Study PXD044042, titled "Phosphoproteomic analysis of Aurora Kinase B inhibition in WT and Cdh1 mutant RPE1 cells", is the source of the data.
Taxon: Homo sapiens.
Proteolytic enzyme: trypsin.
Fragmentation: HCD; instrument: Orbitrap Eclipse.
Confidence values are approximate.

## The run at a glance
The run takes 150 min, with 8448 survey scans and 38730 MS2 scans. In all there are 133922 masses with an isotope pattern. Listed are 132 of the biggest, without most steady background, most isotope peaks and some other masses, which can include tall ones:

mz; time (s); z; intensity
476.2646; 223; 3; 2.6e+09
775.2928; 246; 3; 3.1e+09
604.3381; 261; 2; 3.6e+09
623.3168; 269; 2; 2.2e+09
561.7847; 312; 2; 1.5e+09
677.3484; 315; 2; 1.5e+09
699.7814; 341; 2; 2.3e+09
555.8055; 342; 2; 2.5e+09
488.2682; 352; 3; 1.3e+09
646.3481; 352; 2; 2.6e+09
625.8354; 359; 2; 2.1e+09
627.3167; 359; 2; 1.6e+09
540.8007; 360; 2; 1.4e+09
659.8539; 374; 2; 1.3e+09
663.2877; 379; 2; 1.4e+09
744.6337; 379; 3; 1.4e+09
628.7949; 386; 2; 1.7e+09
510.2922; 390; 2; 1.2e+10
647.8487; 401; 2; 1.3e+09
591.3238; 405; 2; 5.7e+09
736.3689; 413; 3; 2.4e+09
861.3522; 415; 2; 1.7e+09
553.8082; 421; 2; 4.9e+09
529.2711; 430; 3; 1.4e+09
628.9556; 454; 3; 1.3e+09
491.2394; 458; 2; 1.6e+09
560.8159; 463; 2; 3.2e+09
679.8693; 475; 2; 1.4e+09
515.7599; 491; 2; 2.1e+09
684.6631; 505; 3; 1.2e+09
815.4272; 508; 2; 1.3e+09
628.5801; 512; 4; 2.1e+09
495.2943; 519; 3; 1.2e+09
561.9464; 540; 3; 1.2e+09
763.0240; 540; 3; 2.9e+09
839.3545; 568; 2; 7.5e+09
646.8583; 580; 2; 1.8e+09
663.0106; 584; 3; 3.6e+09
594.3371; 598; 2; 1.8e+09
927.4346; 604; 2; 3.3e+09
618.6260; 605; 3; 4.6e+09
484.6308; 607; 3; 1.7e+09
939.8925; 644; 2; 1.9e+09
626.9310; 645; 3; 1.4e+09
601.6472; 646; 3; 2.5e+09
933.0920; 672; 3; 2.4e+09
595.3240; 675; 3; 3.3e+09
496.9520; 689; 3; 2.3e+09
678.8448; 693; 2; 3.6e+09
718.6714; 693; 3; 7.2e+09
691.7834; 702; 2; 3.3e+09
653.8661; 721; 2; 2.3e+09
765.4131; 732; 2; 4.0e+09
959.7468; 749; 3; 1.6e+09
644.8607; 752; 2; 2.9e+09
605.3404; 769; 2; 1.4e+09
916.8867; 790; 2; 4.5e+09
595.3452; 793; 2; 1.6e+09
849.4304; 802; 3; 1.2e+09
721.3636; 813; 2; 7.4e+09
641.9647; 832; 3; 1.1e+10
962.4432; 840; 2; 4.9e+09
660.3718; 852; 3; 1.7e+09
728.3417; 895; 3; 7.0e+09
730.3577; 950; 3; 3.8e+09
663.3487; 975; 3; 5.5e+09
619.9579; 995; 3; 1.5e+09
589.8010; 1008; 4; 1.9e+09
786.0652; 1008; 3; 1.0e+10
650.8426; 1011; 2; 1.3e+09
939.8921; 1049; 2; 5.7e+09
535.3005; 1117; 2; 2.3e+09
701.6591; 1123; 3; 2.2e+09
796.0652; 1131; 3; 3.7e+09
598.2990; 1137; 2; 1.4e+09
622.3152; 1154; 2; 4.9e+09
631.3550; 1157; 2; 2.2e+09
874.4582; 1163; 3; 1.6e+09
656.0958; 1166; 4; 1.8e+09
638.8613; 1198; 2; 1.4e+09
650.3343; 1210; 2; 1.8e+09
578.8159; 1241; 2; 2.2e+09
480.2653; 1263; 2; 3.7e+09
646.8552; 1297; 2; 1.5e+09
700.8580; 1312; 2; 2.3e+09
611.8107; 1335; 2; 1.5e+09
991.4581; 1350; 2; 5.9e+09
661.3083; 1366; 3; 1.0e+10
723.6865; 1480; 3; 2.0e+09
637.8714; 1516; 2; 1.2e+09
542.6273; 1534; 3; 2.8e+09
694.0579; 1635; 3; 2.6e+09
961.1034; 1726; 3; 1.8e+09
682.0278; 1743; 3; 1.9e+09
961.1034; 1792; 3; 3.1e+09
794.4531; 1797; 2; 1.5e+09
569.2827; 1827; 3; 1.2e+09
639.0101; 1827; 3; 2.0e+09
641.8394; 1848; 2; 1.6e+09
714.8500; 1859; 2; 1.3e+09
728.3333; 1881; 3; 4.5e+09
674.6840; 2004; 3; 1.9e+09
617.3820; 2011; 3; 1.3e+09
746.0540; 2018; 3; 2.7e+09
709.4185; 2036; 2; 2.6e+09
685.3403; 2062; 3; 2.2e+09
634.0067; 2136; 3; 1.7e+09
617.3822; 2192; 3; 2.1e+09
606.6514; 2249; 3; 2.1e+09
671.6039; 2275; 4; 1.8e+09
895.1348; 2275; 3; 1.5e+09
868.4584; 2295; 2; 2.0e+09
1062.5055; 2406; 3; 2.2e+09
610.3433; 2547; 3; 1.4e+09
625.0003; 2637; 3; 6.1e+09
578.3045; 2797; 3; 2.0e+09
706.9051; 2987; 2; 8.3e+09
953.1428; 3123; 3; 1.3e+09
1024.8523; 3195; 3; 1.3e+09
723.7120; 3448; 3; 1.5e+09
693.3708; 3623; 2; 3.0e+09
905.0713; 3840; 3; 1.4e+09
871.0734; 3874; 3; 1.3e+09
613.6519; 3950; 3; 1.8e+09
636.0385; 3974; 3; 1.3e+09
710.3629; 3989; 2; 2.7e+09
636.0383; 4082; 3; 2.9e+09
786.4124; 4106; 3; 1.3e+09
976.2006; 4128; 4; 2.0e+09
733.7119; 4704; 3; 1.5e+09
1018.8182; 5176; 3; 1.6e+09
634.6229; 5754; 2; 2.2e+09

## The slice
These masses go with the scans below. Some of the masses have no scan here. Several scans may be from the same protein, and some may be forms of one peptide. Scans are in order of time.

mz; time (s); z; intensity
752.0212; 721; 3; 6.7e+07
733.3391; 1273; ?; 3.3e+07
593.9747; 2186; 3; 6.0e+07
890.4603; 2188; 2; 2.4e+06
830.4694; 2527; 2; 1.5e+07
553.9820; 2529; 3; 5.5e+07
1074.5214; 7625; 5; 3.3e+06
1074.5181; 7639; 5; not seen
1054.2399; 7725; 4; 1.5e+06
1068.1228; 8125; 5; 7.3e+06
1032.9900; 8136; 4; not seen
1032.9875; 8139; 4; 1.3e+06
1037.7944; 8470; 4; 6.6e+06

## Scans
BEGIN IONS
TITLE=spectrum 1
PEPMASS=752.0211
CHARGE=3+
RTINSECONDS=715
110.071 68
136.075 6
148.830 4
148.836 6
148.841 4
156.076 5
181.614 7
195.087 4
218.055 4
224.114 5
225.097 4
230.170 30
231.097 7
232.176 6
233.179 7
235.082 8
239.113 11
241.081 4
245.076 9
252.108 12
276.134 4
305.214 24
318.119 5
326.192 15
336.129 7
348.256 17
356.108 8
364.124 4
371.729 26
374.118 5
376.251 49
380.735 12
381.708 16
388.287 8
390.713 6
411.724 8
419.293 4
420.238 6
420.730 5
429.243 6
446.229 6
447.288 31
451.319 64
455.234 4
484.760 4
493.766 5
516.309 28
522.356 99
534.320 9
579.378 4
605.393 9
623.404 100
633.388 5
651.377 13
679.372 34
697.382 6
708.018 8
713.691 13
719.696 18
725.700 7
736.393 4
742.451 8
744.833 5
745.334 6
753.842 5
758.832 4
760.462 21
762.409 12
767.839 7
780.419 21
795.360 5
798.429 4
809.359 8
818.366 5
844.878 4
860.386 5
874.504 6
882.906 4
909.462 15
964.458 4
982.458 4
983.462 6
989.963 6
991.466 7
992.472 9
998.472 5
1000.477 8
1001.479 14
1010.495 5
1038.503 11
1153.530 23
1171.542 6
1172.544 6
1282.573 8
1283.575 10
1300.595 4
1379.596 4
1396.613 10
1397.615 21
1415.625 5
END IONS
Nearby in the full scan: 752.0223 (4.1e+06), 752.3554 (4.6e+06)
What each peak is: 451.319 y1+ +K[TMTpro], 522.356 y2+ +A, 623.404 y3+ +T, 760.462 y4+ +H, 380.735 y4++, 874.504 y5+ +N, 376.251 b1+ +[TMTpro]-A, 447.288 b2+ +A, 534.320 b3+ +S, 697.382 b4+ +Y, 605.393 y3-H2O+, 742.451 y4-H2O+, 371.729 y4-H2O++, 429.243 y5-NH3++, 493.766 y6-NH3++, 516.309 b3-H2O+, 679.372 b4-H2O+, 780.419 b5-H3PO4+, 860.386 b5-H2O+, 909.462 b6-H3PO4+, 1038.503 b7-H3PO4+, 1153.530 b8-H3PO4+, 1282.573 b9-H3PO4+, 1396.613 b10-H3PO4+, 348.256 a1+, 419.293 a2+, 224.114 int(NH-CO), 239.113 int(HT), 245.076 int(ED), 252.108 int(NH), 356.108 int(EED-H2O), 374.118 int(EED), 110.071 Imm-H, 136.075 Imm-Y, 305.214 whole tag, 1283.575 b9-H3PO4+ isotope
Best match: [TMTpro]-AASYT[Phospho]EEDENHTAK[TMTpro] (high, 90%); alternatively [TMTpro]-AAS[Phospho]YTEEDENHTAK[TMTpro] (very low, 10%)
The site of the modification is ambiguous.
From: Desmoglein-2 (DSG2, Q14126)

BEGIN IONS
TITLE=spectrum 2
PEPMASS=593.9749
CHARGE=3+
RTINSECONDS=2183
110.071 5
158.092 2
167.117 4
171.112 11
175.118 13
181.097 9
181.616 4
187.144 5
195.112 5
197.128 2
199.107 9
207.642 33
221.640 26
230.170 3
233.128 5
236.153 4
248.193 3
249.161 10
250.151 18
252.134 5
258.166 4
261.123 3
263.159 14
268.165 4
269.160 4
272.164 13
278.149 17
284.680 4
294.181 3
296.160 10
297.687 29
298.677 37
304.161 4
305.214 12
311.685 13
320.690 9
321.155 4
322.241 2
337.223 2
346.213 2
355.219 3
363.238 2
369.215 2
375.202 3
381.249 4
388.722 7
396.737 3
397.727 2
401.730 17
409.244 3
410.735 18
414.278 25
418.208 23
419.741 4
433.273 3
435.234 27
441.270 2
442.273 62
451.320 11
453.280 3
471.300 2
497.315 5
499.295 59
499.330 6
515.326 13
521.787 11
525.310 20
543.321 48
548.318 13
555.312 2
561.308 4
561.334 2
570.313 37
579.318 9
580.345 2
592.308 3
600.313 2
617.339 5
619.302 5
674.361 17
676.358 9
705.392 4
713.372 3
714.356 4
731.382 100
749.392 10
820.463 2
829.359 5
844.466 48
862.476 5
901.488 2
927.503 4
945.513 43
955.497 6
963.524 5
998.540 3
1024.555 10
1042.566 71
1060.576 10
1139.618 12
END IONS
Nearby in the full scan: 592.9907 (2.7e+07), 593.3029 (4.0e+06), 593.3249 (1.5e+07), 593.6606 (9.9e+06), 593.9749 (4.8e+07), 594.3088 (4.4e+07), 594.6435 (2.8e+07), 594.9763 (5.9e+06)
What each peak is: 175.118 y1+ +R, 435.234 y3+ +PY, 548.318 y4+ +L, 829.359 y7+ +GGS[Phospho], 619.302 y11++, 442.273 b1+ +[TMTpro]-H, 221.640 b1++, 543.321 b2+ +T, 272.164 b2++, 320.690 b3++ +P, 369.215 b4++ +P, 419.741 b5++ +T, 158.092 y1-NH3+, 321.155 y2-NH3+, 418.208 y3-NH3+, 617.339 y5-H3PO4+, 674.361 y6-H3PO4+, 731.382 y7-H3PO4+, 844.466 y8-H3PO4+, 945.513 y9-H3PO4+, 1042.566 y10-H3PO4+, 521.787 y10-H3PO4++, 1139.618 y11-H3PO4+, 570.313 y11-H3PO4++, 525.310 b2-H2O+, 263.159 b2-H2O++, 311.685 b3-H2O++, 820.463 b5-H2O+, 410.735 b5-H2O++, 414.278 a1+, 515.326 a2+, 167.117 int(PP-CO), 171.112 int(IG), 181.097 int(TP-H2O), 195.112 int(PP), 199.107 int(TP), 233.128 int(PY-CO), 261.123 int(PY), 278.149 int(TPP-H2O), 296.160 int(TPP), 409.244 int(PPTI), 110.071 Imm-H, 305.214 whole tag
Best match: [TMTpro]-HTPPTIGGS[Phospho]LPYR (very high, 99%)
From: Abl interactor 2 (ABI2, Q9NYB9)

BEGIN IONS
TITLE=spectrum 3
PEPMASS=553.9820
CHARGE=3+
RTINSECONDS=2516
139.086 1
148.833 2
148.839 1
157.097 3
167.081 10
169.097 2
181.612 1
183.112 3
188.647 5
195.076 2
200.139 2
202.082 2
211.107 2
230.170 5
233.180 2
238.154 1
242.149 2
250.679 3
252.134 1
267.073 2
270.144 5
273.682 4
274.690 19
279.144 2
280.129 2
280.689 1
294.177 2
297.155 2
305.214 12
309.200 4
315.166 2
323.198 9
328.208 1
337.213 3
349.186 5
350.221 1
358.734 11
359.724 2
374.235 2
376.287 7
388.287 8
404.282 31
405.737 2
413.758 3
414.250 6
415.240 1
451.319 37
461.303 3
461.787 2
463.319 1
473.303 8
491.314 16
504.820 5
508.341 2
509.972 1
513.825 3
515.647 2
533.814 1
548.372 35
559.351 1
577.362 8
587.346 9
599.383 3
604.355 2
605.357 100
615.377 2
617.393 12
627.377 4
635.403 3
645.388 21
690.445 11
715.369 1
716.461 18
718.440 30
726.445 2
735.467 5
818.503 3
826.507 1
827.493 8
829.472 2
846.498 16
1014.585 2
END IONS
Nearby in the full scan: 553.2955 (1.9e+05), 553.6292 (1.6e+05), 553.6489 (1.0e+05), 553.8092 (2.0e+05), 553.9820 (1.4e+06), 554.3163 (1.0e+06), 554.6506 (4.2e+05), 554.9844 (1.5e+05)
What each peak is: 451.319 y1+ +K[TMTpro], 548.372 y2+ +P, 274.690 y2++, 715.369 y3+ +S[Phospho], 404.282 b1+ +[TMTpro]-V, 491.314 b2+ +S, 605.357 b3+ +N, 718.440 b4+ +L, 846.498 b5+ +Q, 617.393 y3-H3PO4+, 309.200 y3-H3PO4++, 349.186 y3-H2O++, 716.461 y4-H3PO4+, 358.734 y4-H3PO4++, 473.303 b2-H2O+, 587.346 b3-H2O+, 829.472 b5-NH3+, 1014.585 b7-H3PO4+, 376.287 a1+, 463.319 a2+, 577.362 a3+, 690.445 a4+, 818.503 a5+, 202.082 int(SN), 242.149 int(LQ), 267.073 int(VS[Phospho]), 297.155 int(SNL-H2O), 315.166 int(SNL), 305.214 whole tag
Best match: [TMTpro]-VSNLQVS[Phospho]PK[TMTpro] (very high, 99%)
From: Phosphatidylinositol 4-phosphate 3-kinase C2 domain-containing subunit alpha (PIK3C2A, O00443)

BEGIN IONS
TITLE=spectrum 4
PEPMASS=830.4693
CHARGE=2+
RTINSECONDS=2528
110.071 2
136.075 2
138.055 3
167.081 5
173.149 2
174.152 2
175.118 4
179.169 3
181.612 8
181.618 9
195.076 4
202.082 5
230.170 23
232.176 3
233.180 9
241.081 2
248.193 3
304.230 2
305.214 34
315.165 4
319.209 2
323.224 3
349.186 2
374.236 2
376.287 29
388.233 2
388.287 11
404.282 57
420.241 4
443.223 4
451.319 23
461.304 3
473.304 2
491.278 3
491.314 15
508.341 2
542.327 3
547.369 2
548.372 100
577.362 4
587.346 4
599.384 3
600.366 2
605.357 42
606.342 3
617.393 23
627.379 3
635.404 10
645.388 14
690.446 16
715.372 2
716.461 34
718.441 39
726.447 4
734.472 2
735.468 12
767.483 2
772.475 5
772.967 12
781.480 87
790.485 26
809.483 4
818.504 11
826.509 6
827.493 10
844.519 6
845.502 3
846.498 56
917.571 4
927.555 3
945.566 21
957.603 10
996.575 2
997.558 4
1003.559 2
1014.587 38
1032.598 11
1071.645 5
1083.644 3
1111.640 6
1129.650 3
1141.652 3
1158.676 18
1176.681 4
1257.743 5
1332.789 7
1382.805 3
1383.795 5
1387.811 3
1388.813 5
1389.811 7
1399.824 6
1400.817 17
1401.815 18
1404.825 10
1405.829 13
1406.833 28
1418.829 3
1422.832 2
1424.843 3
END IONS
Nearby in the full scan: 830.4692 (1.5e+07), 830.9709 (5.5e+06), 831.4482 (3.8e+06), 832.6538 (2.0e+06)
Same neutral mass as scan 3, at another charge and at about the same time. Shared peaks include that scan's b1+, b2+, b3+, b4+, b5+, y1+, y2+ and y3+.
What each peak is: 451.319 y1+ +K[TMTpro], 548.372 y2+ +P, 715.372 y3+ +S[Phospho], 404.282 b1+ +[TMTpro]-V, 491.314 b2+ +S, 605.357 b3+ +N, 718.441 b4+ +L, 846.498 b5+ +Q, 945.566 b6+ +V, 617.393 y3-H3PO4+, 716.461 y4-H3PO4+, 844.519 y5-H3PO4+, 957.603 y6-H3PO4+, 1071.645 y7-H3PO4+, 1158.676 y8-H3PO4+, 473.304 b2-H2O+, 587.346 b3-H2O+, 927.555 b6-H2O+, 1014.587 b7-H3PO4+, 1111.640 b8-H3PO4+, 376.287 a1+, 577.362 a3+, 690.446 a4+, 818.504 a5+, 917.571 a6+, 781.480 p-H3PO4++, 202.082 int(SN), 315.165 int(SNL), 443.223 int(SNLQ), 305.214 whole tag
Best match: [TMTpro]-VSNLQVS[Phospho]PK[TMTpro] (very high, 99%)
From: Phosphatidylinositol 4-phosphate 3-kinase C2 domain-containing subunit alpha (PIK3C2A, O00443)

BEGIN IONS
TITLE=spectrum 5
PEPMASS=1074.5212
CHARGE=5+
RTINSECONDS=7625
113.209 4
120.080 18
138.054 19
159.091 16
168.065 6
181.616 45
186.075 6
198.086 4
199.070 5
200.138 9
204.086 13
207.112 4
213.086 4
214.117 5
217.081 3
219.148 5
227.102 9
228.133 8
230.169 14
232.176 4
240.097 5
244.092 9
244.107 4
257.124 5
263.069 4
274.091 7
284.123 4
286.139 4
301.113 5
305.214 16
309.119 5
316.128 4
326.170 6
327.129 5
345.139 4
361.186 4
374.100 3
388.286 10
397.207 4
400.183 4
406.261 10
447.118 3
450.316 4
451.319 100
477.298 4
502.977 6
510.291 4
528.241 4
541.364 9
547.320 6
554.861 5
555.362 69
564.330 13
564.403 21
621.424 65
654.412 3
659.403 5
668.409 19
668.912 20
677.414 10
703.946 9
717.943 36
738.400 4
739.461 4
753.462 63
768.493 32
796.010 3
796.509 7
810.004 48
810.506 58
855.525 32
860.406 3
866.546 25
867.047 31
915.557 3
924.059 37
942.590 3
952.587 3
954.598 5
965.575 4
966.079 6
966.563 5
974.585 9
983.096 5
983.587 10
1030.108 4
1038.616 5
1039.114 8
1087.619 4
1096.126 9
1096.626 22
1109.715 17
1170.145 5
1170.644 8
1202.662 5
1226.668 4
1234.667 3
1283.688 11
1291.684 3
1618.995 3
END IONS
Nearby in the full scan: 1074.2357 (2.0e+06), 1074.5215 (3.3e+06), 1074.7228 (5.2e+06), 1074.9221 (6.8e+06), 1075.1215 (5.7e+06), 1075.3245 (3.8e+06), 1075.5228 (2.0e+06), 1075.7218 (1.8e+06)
What each peak is: 451.319 y1+ +K[TMTpro], 564.403 y2+ +I, 621.424 y3+ +G, 768.493 y4+ +F, 855.525 y5+ +S, 983.587 y6+ +Q, 1226.668 y8+ +DQ, 1283.688 y9+ +G, 406.261 b1+ +[TMTpro]-T, 477.298 b2+ +A, 564.330 b3+ +S, 677.414 b4+ +I, 1109.715 b5+ +K[TMTpro], 555.362 b5++, 668.409 b7++ +PE, 717.943 b8++ +V, 753.462 b9++ +A, 1618.995 b10+ +L, 810.004 b10++, 866.546 b11++ +L, 924.059 b12++ +D, 974.585 b13++ +T, 1038.616 b14++ +Q, 1096.126 b15++ +D, 965.575 y6-H2O+, 966.563 y6-NH3+, 547.320 y7-H2O++, 659.403 b4-H2O+, 1030.108 b14-NH3++, 1087.619 b15-NH3++, 199.070 int(DT-H2O), 200.138 int(NL-CO), 214.117 int(VN), 217.081 int(DT), 227.102 int(PE), 228.133 int(NL), 244.092 int(QD), 244.107 int(GW), 257.124 int(QQ), 263.069 int(DM[Oxidation]), 286.139 int(LGD), 301.113 int(GDQ), 316.128 int(WE), 326.170 int(PEV), 327.129 int(DTQ-H2O), 345.139 int(DTQ), 361.186 int(FVN), 397.207 int(PEVA), 400.183 int(NLGD), 510.291 int(PEVAL), 120.080 Imm-F, 159.091 Imm-W, 305.214 whole tag, 668.912 b7++ isotope, 810.506 b10++ isotope, 867.047 b11++ isotope, 1039.114 b14++ isotope, 1096.626 b15++ isotope
Best match: [TMTpro]-TASIK[TMTpro]PEVALLDTQDM[Oxidation]ENM[Oxidation]S[Phospho]DDDGWEFVNLGDQQSFGIK[TMTpro] (very high, 98%)
From: Importin-5 (IPO5, O00410)

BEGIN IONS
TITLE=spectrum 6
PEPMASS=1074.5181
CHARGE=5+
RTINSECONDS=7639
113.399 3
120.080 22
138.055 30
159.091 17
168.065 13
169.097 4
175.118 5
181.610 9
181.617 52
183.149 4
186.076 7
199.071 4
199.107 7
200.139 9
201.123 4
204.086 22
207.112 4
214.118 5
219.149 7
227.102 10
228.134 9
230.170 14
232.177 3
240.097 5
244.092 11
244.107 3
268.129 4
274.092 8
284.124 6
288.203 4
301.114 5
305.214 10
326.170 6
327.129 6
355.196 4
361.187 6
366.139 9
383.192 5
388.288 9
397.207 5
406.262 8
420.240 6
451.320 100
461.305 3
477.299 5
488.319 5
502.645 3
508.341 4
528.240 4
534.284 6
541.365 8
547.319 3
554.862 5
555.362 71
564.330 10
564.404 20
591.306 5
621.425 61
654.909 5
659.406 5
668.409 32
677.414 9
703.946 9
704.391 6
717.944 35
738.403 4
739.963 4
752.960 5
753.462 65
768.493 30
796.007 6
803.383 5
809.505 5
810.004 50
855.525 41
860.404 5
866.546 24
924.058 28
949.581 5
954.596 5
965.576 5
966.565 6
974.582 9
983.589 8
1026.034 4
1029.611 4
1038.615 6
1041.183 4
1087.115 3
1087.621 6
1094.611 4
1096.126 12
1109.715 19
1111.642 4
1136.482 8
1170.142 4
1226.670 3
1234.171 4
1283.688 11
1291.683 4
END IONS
Same precursor as scan 5 and at about the same time. Recurring here: scan 5's y1+, y2+, y3+, y4+, y5+, y6+, y8+ and y9+.
What each peak is: 451.320 y1+ +K[TMTpro], 564.404 y2+ +I, 621.425 y3+ +G, 768.493 y4+ +F, 855.525 y5+ +S, 983.589 y6+ +Q, 1111.642 y7+ +Q, 1226.670 y8+ +D, 1283.688 y9+ +G, 406.262 b1+ +[TMTpro]-T, 477.299 b2+ +A, 564.330 b3+ +S, 677.414 b4+ +I, 1109.715 b5+ +K[TMTpro], 555.362 b5++, 668.409 b7++ +PE, 717.944 b8++ +V, 753.462 b9++ +A, 810.004 b10++ +L, 866.546 b11++ +L, 924.058 b12++ +D, 974.582 b13++ +T, 1038.615 b14++ +Q, 1096.126 b15++ +D, 1234.171 b17++ +M[Oxidation]E, 965.576 y6-H2O+, 966.565 y6-NH3+, 1094.611 y7-NH3+, 547.319 y7-H2O++, 659.406 b4-H2O+, 1029.611 b14-H2O++, 1087.115 b15-H2O++, 1087.621 b15-NH3++, 199.107 int(PE-CO), 200.139 int(NL-CO), 201.123 int(SI), 214.118 int(VN), 227.102 int(PE), 228.134 int(NL), 244.092 int(QD), 244.107 int(GW), 301.114 int(GDQ), 326.170 int(PEV), 361.187 int(FVN), 397.207 int(PEVA), 120.080 Imm-F, 159.091 Imm-W, 305.214 whole tag
Best match: [TMTpro]-TASIK[TMTpro]PEVALLDTQDM[Oxidation]ENM[Oxidation]S[Phospho]DDDGWEFVNLGDQQSFGIK[TMTpro] (very high, 98%)
From: Importin-5 (IPO5, O00410)

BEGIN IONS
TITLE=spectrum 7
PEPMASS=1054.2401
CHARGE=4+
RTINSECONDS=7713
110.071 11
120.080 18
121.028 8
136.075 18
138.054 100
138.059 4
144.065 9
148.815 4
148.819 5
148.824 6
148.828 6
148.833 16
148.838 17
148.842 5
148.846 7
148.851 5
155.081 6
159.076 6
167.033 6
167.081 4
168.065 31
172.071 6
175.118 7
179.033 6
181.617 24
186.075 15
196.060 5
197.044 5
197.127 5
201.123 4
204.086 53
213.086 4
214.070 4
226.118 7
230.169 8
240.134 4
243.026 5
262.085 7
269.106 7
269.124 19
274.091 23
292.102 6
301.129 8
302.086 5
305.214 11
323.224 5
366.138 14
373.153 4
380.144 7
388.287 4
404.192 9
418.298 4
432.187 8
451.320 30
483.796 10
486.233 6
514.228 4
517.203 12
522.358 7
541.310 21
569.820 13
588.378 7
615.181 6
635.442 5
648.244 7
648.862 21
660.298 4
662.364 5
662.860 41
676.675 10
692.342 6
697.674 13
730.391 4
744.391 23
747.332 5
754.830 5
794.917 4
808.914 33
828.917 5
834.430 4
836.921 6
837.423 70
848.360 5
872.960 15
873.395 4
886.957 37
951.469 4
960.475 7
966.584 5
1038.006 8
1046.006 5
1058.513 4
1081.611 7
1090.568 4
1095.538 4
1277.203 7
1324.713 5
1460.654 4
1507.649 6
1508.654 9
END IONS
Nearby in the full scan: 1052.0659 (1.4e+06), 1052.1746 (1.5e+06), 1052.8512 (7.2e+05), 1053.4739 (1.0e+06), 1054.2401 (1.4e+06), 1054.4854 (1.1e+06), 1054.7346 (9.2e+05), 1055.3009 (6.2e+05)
What each peak is: 615.181 y4+, 966.584 b3+ +[TMTpro]-K[TMTpro]ND, 483.796 b3++, 1081.611 b4+ +D, 541.310 b4++, 569.820 b5++ +G, 1324.713 b6+ +W, 662.860 b6++, 744.391 b7++ +Y, 808.914 b8++ +E, 837.423 b9++ +G, 886.957 b10++ +V, 960.475 b11++ +M[Oxidation], 1046.006 b13++ +NG, 1095.538 b14++ +V, 380.144 y3-H3PO4+, 517.203 y4-H3PO4+, 648.244 y5-H3PO4+, 848.360 y7-H3PO4+, 1507.649 y13-H3PO4+, 828.917 b9-NH3++, 951.469 b11-H2O++, 269.124 int(PGN), 432.187 int(PGNY), 660.298 int(PGNYVE), 110.071 Imm-H, 120.080 Imm-F, 136.075 Imm-Y, 305.214 whole tag, 1508.654 y13-H3PO4+ isotope
Best match: [TMTpro]-K[TMTpro]NDDGWYEGVM[Oxidation]NGVTGLFPGNYVESIMHYS[Phospho]E as its M+1 isotope (high, 85%)
From: Abl interactor 2 (ABI2, Q9NYB9)

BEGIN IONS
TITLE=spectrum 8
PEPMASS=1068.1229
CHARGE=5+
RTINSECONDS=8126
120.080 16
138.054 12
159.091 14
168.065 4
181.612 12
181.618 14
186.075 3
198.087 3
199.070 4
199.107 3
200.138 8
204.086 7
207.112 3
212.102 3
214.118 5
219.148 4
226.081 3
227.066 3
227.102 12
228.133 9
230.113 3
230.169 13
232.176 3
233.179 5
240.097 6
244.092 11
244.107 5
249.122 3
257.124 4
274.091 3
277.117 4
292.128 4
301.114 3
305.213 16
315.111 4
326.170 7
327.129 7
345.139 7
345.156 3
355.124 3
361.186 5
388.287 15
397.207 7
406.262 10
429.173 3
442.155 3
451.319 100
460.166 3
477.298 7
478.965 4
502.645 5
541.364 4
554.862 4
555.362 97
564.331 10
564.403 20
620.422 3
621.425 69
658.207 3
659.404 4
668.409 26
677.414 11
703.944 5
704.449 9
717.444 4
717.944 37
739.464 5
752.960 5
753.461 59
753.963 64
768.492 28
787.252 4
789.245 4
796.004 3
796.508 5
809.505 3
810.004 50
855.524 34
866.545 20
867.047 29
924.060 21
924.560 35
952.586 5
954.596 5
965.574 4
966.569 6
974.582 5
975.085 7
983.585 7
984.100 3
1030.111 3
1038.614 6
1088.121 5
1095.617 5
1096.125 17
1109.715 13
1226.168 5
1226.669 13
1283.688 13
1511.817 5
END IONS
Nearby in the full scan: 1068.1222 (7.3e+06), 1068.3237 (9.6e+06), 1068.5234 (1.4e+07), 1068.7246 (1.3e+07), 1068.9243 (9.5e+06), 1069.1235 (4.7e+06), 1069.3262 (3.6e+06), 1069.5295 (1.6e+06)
Compared with scan 6, this peptide measures about 31.98 Da lighter. Recurring here: that scan's y1+, y2+, y3+, y4+, y5+, y6+, y8+ and y9+.
What each peak is: 451.319 y1+ +K[TMTpro], 564.403 y2+ +I, 621.425 y3+ +G, 768.492 y4+ +F, 855.524 y5+ +S, 983.585 y6+ +Q, 1226.669 y8+ +DQ, 1283.688 y9+ +G, 406.262 b1+ +[TMTpro]-T, 477.298 b2+ +A, 564.331 b3+ +S, 677.414 b4+ +I, 1109.715 b5+ +K[TMTpro], 555.362 b5++, 668.409 b7++ +PE, 717.944 b8++ +V, 753.461 b9++ +A, 810.004 b10++ +L, 866.545 b11++ +L, 924.060 b12++ +D, 974.582 b13++ +T, 1038.614 b14++ +Q, 1096.125 b15++ +D, 1226.168 b17++ +ME, 965.574 y6-H2O+, 659.404 b4-H2O+, 199.107 int(PE-CO), 200.138 int(NL-CO), 212.102 int(TQ-H2O), 214.118 int(VN), 227.102 int(PE), 228.133 int(NL), 230.113 int(TQ), 244.092 int(QD), 244.107 int(GW), 249.122 int(EF-CO), 257.124 int(QQ), 277.117 int(EF), 292.128 int(SFG), 301.114 int(GDQ), 326.170 int(PEV), 327.129 int(DTQ-H2O), 345.139 int(DTQ), 361.186 int(FVN), 397.207 int(PEVA), 429.173 int(GDQQ), 460.166 int(DTQD), 120.080 Imm-F, 159.091 Imm-W, 305.213 whole tag, 753.963 b9++ isotope, 867.047 b11++ isotope, 924.560 b12++ isotope, 975.085 b13++ isotope
Best match: [TMTpro]-TASIK[TMTpro]PEVALLDTQDMENMS[Phospho]DDDGWEFVNLGDQQSFGIK[TMTpro] (very high, 99%)
From: Importin-5 (IPO5, O00410)

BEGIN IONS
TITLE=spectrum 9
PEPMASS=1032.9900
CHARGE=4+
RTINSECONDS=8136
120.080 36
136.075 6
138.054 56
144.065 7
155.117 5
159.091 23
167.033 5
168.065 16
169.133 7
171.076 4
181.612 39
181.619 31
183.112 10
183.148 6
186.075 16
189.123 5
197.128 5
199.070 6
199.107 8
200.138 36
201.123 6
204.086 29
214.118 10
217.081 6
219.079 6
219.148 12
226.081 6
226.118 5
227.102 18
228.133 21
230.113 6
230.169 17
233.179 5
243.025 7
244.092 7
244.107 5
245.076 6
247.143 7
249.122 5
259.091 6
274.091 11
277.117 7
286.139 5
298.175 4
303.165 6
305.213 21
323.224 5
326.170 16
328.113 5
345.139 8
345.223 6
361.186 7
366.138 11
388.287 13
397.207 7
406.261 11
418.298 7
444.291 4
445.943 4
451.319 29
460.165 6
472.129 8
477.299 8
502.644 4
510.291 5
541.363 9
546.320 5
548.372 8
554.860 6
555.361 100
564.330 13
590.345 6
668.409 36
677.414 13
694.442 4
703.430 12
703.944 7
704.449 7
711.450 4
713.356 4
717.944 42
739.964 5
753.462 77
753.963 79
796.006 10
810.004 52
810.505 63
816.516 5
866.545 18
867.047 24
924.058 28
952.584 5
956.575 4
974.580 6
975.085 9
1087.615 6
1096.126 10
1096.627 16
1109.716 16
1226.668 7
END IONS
Against scan 8, the neutral mass is about 1207.65 Da lighter. The peaks in common include that scan's b7++, b8++, b9++, b10++, b11++, b12++, b13++ and b15++.
What each peak is: 189.123 y2+ +LG, 303.165 y3+ +N, 406.261 b1+ +[TMTpro]-T, 477.299 b2+ +A, 564.330 b3+ +S, 677.414 b4+ +I, 1109.716 b5+ +K[TMTpro], 555.361 b5++, 668.409 b7++ +PE, 717.944 b8++ +V, 753.462 b9++ +A, 810.004 b10++ +L, 866.545 b11++ +L, 924.058 b12++ +D, 974.580 b13++ +T, 1096.126 b15++ +QD, 286.139 y3-NH3+, 546.320 b3-H2O+, 1087.615 b15-NH3++, 326.170 int(PEV), 345.139 int(DTQ), 361.186 int(FVN), 397.207 int(PEVA), 460.165 int(DTQD), 510.291 int(PEVAL), 120.080 Imm-F, 159.091 Imm-W, 305.213 whole tag, 753.963 b9++ isotope, 810.505 b10++ isotope, 867.047 b11++ isotope, 975.085 b13++ isotope, 1096.627 b15++ isotope
Best match: [TMTpro]-TASIK[TMTpro]PEVALLDTQDMENMS[Phospho]DDDGWEFVNLG (high, 95%)
From: Importin-5 (IPO5, O00410)

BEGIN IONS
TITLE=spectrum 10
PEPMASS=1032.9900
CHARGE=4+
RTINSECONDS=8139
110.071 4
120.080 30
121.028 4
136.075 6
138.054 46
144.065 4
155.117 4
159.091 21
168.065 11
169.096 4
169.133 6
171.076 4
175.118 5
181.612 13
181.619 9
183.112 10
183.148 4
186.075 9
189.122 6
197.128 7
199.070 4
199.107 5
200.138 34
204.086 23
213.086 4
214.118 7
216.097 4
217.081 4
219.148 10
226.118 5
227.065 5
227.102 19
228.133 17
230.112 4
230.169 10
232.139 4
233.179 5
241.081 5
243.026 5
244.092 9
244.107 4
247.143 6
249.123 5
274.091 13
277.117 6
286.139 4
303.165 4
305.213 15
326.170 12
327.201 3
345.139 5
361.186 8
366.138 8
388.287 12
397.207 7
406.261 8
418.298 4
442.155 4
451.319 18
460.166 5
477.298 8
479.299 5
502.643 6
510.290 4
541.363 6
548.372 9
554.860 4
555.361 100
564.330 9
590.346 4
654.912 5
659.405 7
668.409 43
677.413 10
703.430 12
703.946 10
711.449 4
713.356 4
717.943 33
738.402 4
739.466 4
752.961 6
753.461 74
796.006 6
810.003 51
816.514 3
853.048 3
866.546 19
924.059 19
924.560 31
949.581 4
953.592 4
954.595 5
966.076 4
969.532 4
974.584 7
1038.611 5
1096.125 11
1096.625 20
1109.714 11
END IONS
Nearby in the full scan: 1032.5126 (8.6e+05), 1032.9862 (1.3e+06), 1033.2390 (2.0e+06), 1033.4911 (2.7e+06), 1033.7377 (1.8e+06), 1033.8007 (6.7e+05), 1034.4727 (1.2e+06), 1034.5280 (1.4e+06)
The same precursor as scan 9 and at about the same time. Recurring here: scan 9's b9++, b10++, b11++, b12++, b13++, b15++, y2+ and y3+.
What each peak is: 189.122 y2+ +LG, 303.165 y3+ +N, 406.261 b1+ +[TMTpro]-T, 477.298 b2+ +A, 564.330 b3+ +S, 677.413 b4+ +I, 1109.714 b5+ +K[TMTpro], 555.361 b5++, 668.409 b7++ +PE, 717.943 b8++ +V, 753.461 b9++ +A, 810.003 b10++ +L, 866.546 b11++ +L, 924.059 b12++ +D, 974.584 b13++ +T, 1038.611 b14++ +Q, 1096.125 b15++ +D, 286.139 y3-NH3+, 659.405 b4-H2O+, 966.076 b13-NH3++, 199.070 int(DT-H2O), 199.107 int(PE-CO), 200.138 int(NL-CO), 214.118 int(VN), 216.097 int(QD-CO), 217.081 int(DT), 219.148 int(FV-CO), 227.102 int(PE), 228.133 int(NL), 230.112 int(TQ), 244.092 int(QD), 244.107 int(GW), 247.143 int(FV), 249.123 int(EF-CO), 277.117 int(EF), 326.170 int(PEV), 327.201 int(VNL), 345.139 int(DTQ), 361.186 int(FVN), 397.207 int(PEVA), 460.166 int(DTQD), 510.290 int(PEVAL), 120.080 Imm-F, 159.091 Imm-W, 305.213 whole tag, 924.560 b12++ isotope, 1096.625 b15++ isotope
Best match: [TMTpro]-TASIK[TMTpro]PEVALLDTQDMENMS[Phospho]DDDGWEFVNLG (very high, 98%)
From: Importin-5 (IPO5, O00410)

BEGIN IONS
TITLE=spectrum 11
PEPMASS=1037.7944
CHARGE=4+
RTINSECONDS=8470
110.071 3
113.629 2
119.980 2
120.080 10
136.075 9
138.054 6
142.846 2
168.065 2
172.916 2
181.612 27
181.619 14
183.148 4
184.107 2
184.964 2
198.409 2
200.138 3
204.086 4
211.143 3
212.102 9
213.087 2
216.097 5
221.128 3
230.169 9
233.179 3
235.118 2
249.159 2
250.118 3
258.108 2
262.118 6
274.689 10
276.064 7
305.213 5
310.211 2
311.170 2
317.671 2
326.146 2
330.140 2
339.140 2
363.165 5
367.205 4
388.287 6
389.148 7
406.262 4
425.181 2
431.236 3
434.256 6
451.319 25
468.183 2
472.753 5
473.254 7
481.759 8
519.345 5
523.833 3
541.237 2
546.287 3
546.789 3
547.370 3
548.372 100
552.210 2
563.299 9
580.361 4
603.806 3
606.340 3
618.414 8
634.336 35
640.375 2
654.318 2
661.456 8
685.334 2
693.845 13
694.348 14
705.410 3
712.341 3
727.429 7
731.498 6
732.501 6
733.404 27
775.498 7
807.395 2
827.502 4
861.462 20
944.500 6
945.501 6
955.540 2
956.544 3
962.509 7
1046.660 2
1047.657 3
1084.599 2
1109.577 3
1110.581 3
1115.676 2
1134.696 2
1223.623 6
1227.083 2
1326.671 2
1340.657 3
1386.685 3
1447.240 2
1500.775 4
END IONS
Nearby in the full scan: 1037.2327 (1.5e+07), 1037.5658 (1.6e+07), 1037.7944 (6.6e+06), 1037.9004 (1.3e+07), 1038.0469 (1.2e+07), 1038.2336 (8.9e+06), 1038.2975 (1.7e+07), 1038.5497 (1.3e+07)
What each peak is: 451.319 y1+ +K[TMTpro], 548.372 y2+ +P, 274.689 y2++, 661.456 y3+ +L, 775.498 y4+ +N, 434.256 b1+ +[TMTpro]-E, 563.299 b2+ +E, 634.336 b3+ +A, 733.404 b4+ +V, 861.462 b5+ +Q, 962.509 b6+ +T, 1109.577 b7+ +F, 1223.623 b8+ +N, 1386.685 b9+ +Y, 944.500 b6-H2O+, 406.262 a1+, 606.340 a3+, 705.410 a4+, 183.148 int(PI-CO), 184.107 int(PN-CO), 211.143 int(PI), 212.102 int(PN), 216.097 int(NT), 235.118 int(HP), 262.118 int(FN), 276.064 int(C[Carbamidomethyl]D), 310.211 int(PIV), 326.146 int(PNN), 330.140 int(NNT), 339.140 int(SNH), 363.165 int(TFN), 389.148 int(LC[Carbamidomethyl]D), 425.181 int(FNY), 468.183 int(ESNH), 541.237 int(PNNTN), 552.210 int(YLC[Carbamidomethyl]D), 654.318 int(PNNTNL), 110.071 Imm-H, 120.080 Imm-F, 136.075 Imm-Y, 305.213 whole tag, 945.501 b6-H2O+ isotope, 1110.581 b7+ isotope
Best match: [TMTpro]-EEAVQTFNYLC[Carbamidomethyl]DLIESNHPIVLGPNNTNLPK[TMTpro] (high, 90%)
From: Importin-5 (IPO5, O00410)

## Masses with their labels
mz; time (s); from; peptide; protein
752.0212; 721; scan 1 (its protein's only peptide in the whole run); [TMTpro]-AASYT[Phospho]EEDENHTAK[TMTpro] (site uncertain); DSG2 (rests on one peptide)
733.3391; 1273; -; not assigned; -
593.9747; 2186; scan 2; [TMTpro]-HTPPTIGGS[Phospho]LPYR; ABI2
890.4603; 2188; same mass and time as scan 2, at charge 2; [TMTpro]-HTPPTIGGS[Phospho]LPYR; ABI2
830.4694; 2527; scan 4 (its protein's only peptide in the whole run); [TMTpro]-VSNLQVS[Phospho]PK[TMTpro]; PIK3C2A (rests on one peptide)
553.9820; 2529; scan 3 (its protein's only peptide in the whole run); [TMTpro]-VSNLQVS[Phospho]PK[TMTpro]; PIK3C2A (rests on one peptide)
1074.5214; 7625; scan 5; [TMTpro]-TASIK[TMTpro]PEVALLDTQDM[Oxidation]ENM[Oxidation]S[Phospho]DDDGWEFVNLGDQQSFGIK[TMTpro]; IPO5
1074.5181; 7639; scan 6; [TMTpro]-TASIK[TMTpro]PEVALLDTQDM[Oxidation]ENM[Oxidation]S[Phospho]DDDGWEFVNLGDQQSFGIK[TMTpro]; IPO5
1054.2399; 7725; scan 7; [TMTpro]-K[TMTpro]NDDGWYEGVM[Oxidation]NGVTGLFPGNYVESIMHYS[Phospho]E as its M+1 isotope; ABI2
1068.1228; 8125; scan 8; [TMTpro]-TASIK[TMTpro]PEVALLDTQDMENMS[Phospho]DDDGWEFVNLGDQQSFGIK[TMTpro]; IPO5
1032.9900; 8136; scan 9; [TMTpro]-TASIK[TMTpro]PEVALLDTQDMENMS[Phospho]DDDGWEFVNLG; IPO5
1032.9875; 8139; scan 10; [TMTpro]-TASIK[TMTpro]PEVALLDTQDMENMS[Phospho]DDDGWEFVNLG; IPO5
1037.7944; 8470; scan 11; [TMTpro]-EEAVQTFNYLC[Carbamidomethyl]DLIESNHPIVLGPNNTNLPK[TMTpro]; IPO5

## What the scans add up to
- Scans 2 and 7: 2 peptides of Abl interactor 2 (ABI2, Q9NYB9). These scans cover residues 360-372 and 483-513 of its 513 residues.
- Scans 5, 6, 8, 9, 10 and 11: 3 peptides of Importin-5 (IPO5, O00410). These scans cover residues 633-671 and 1007-1037 of its 1097 residues.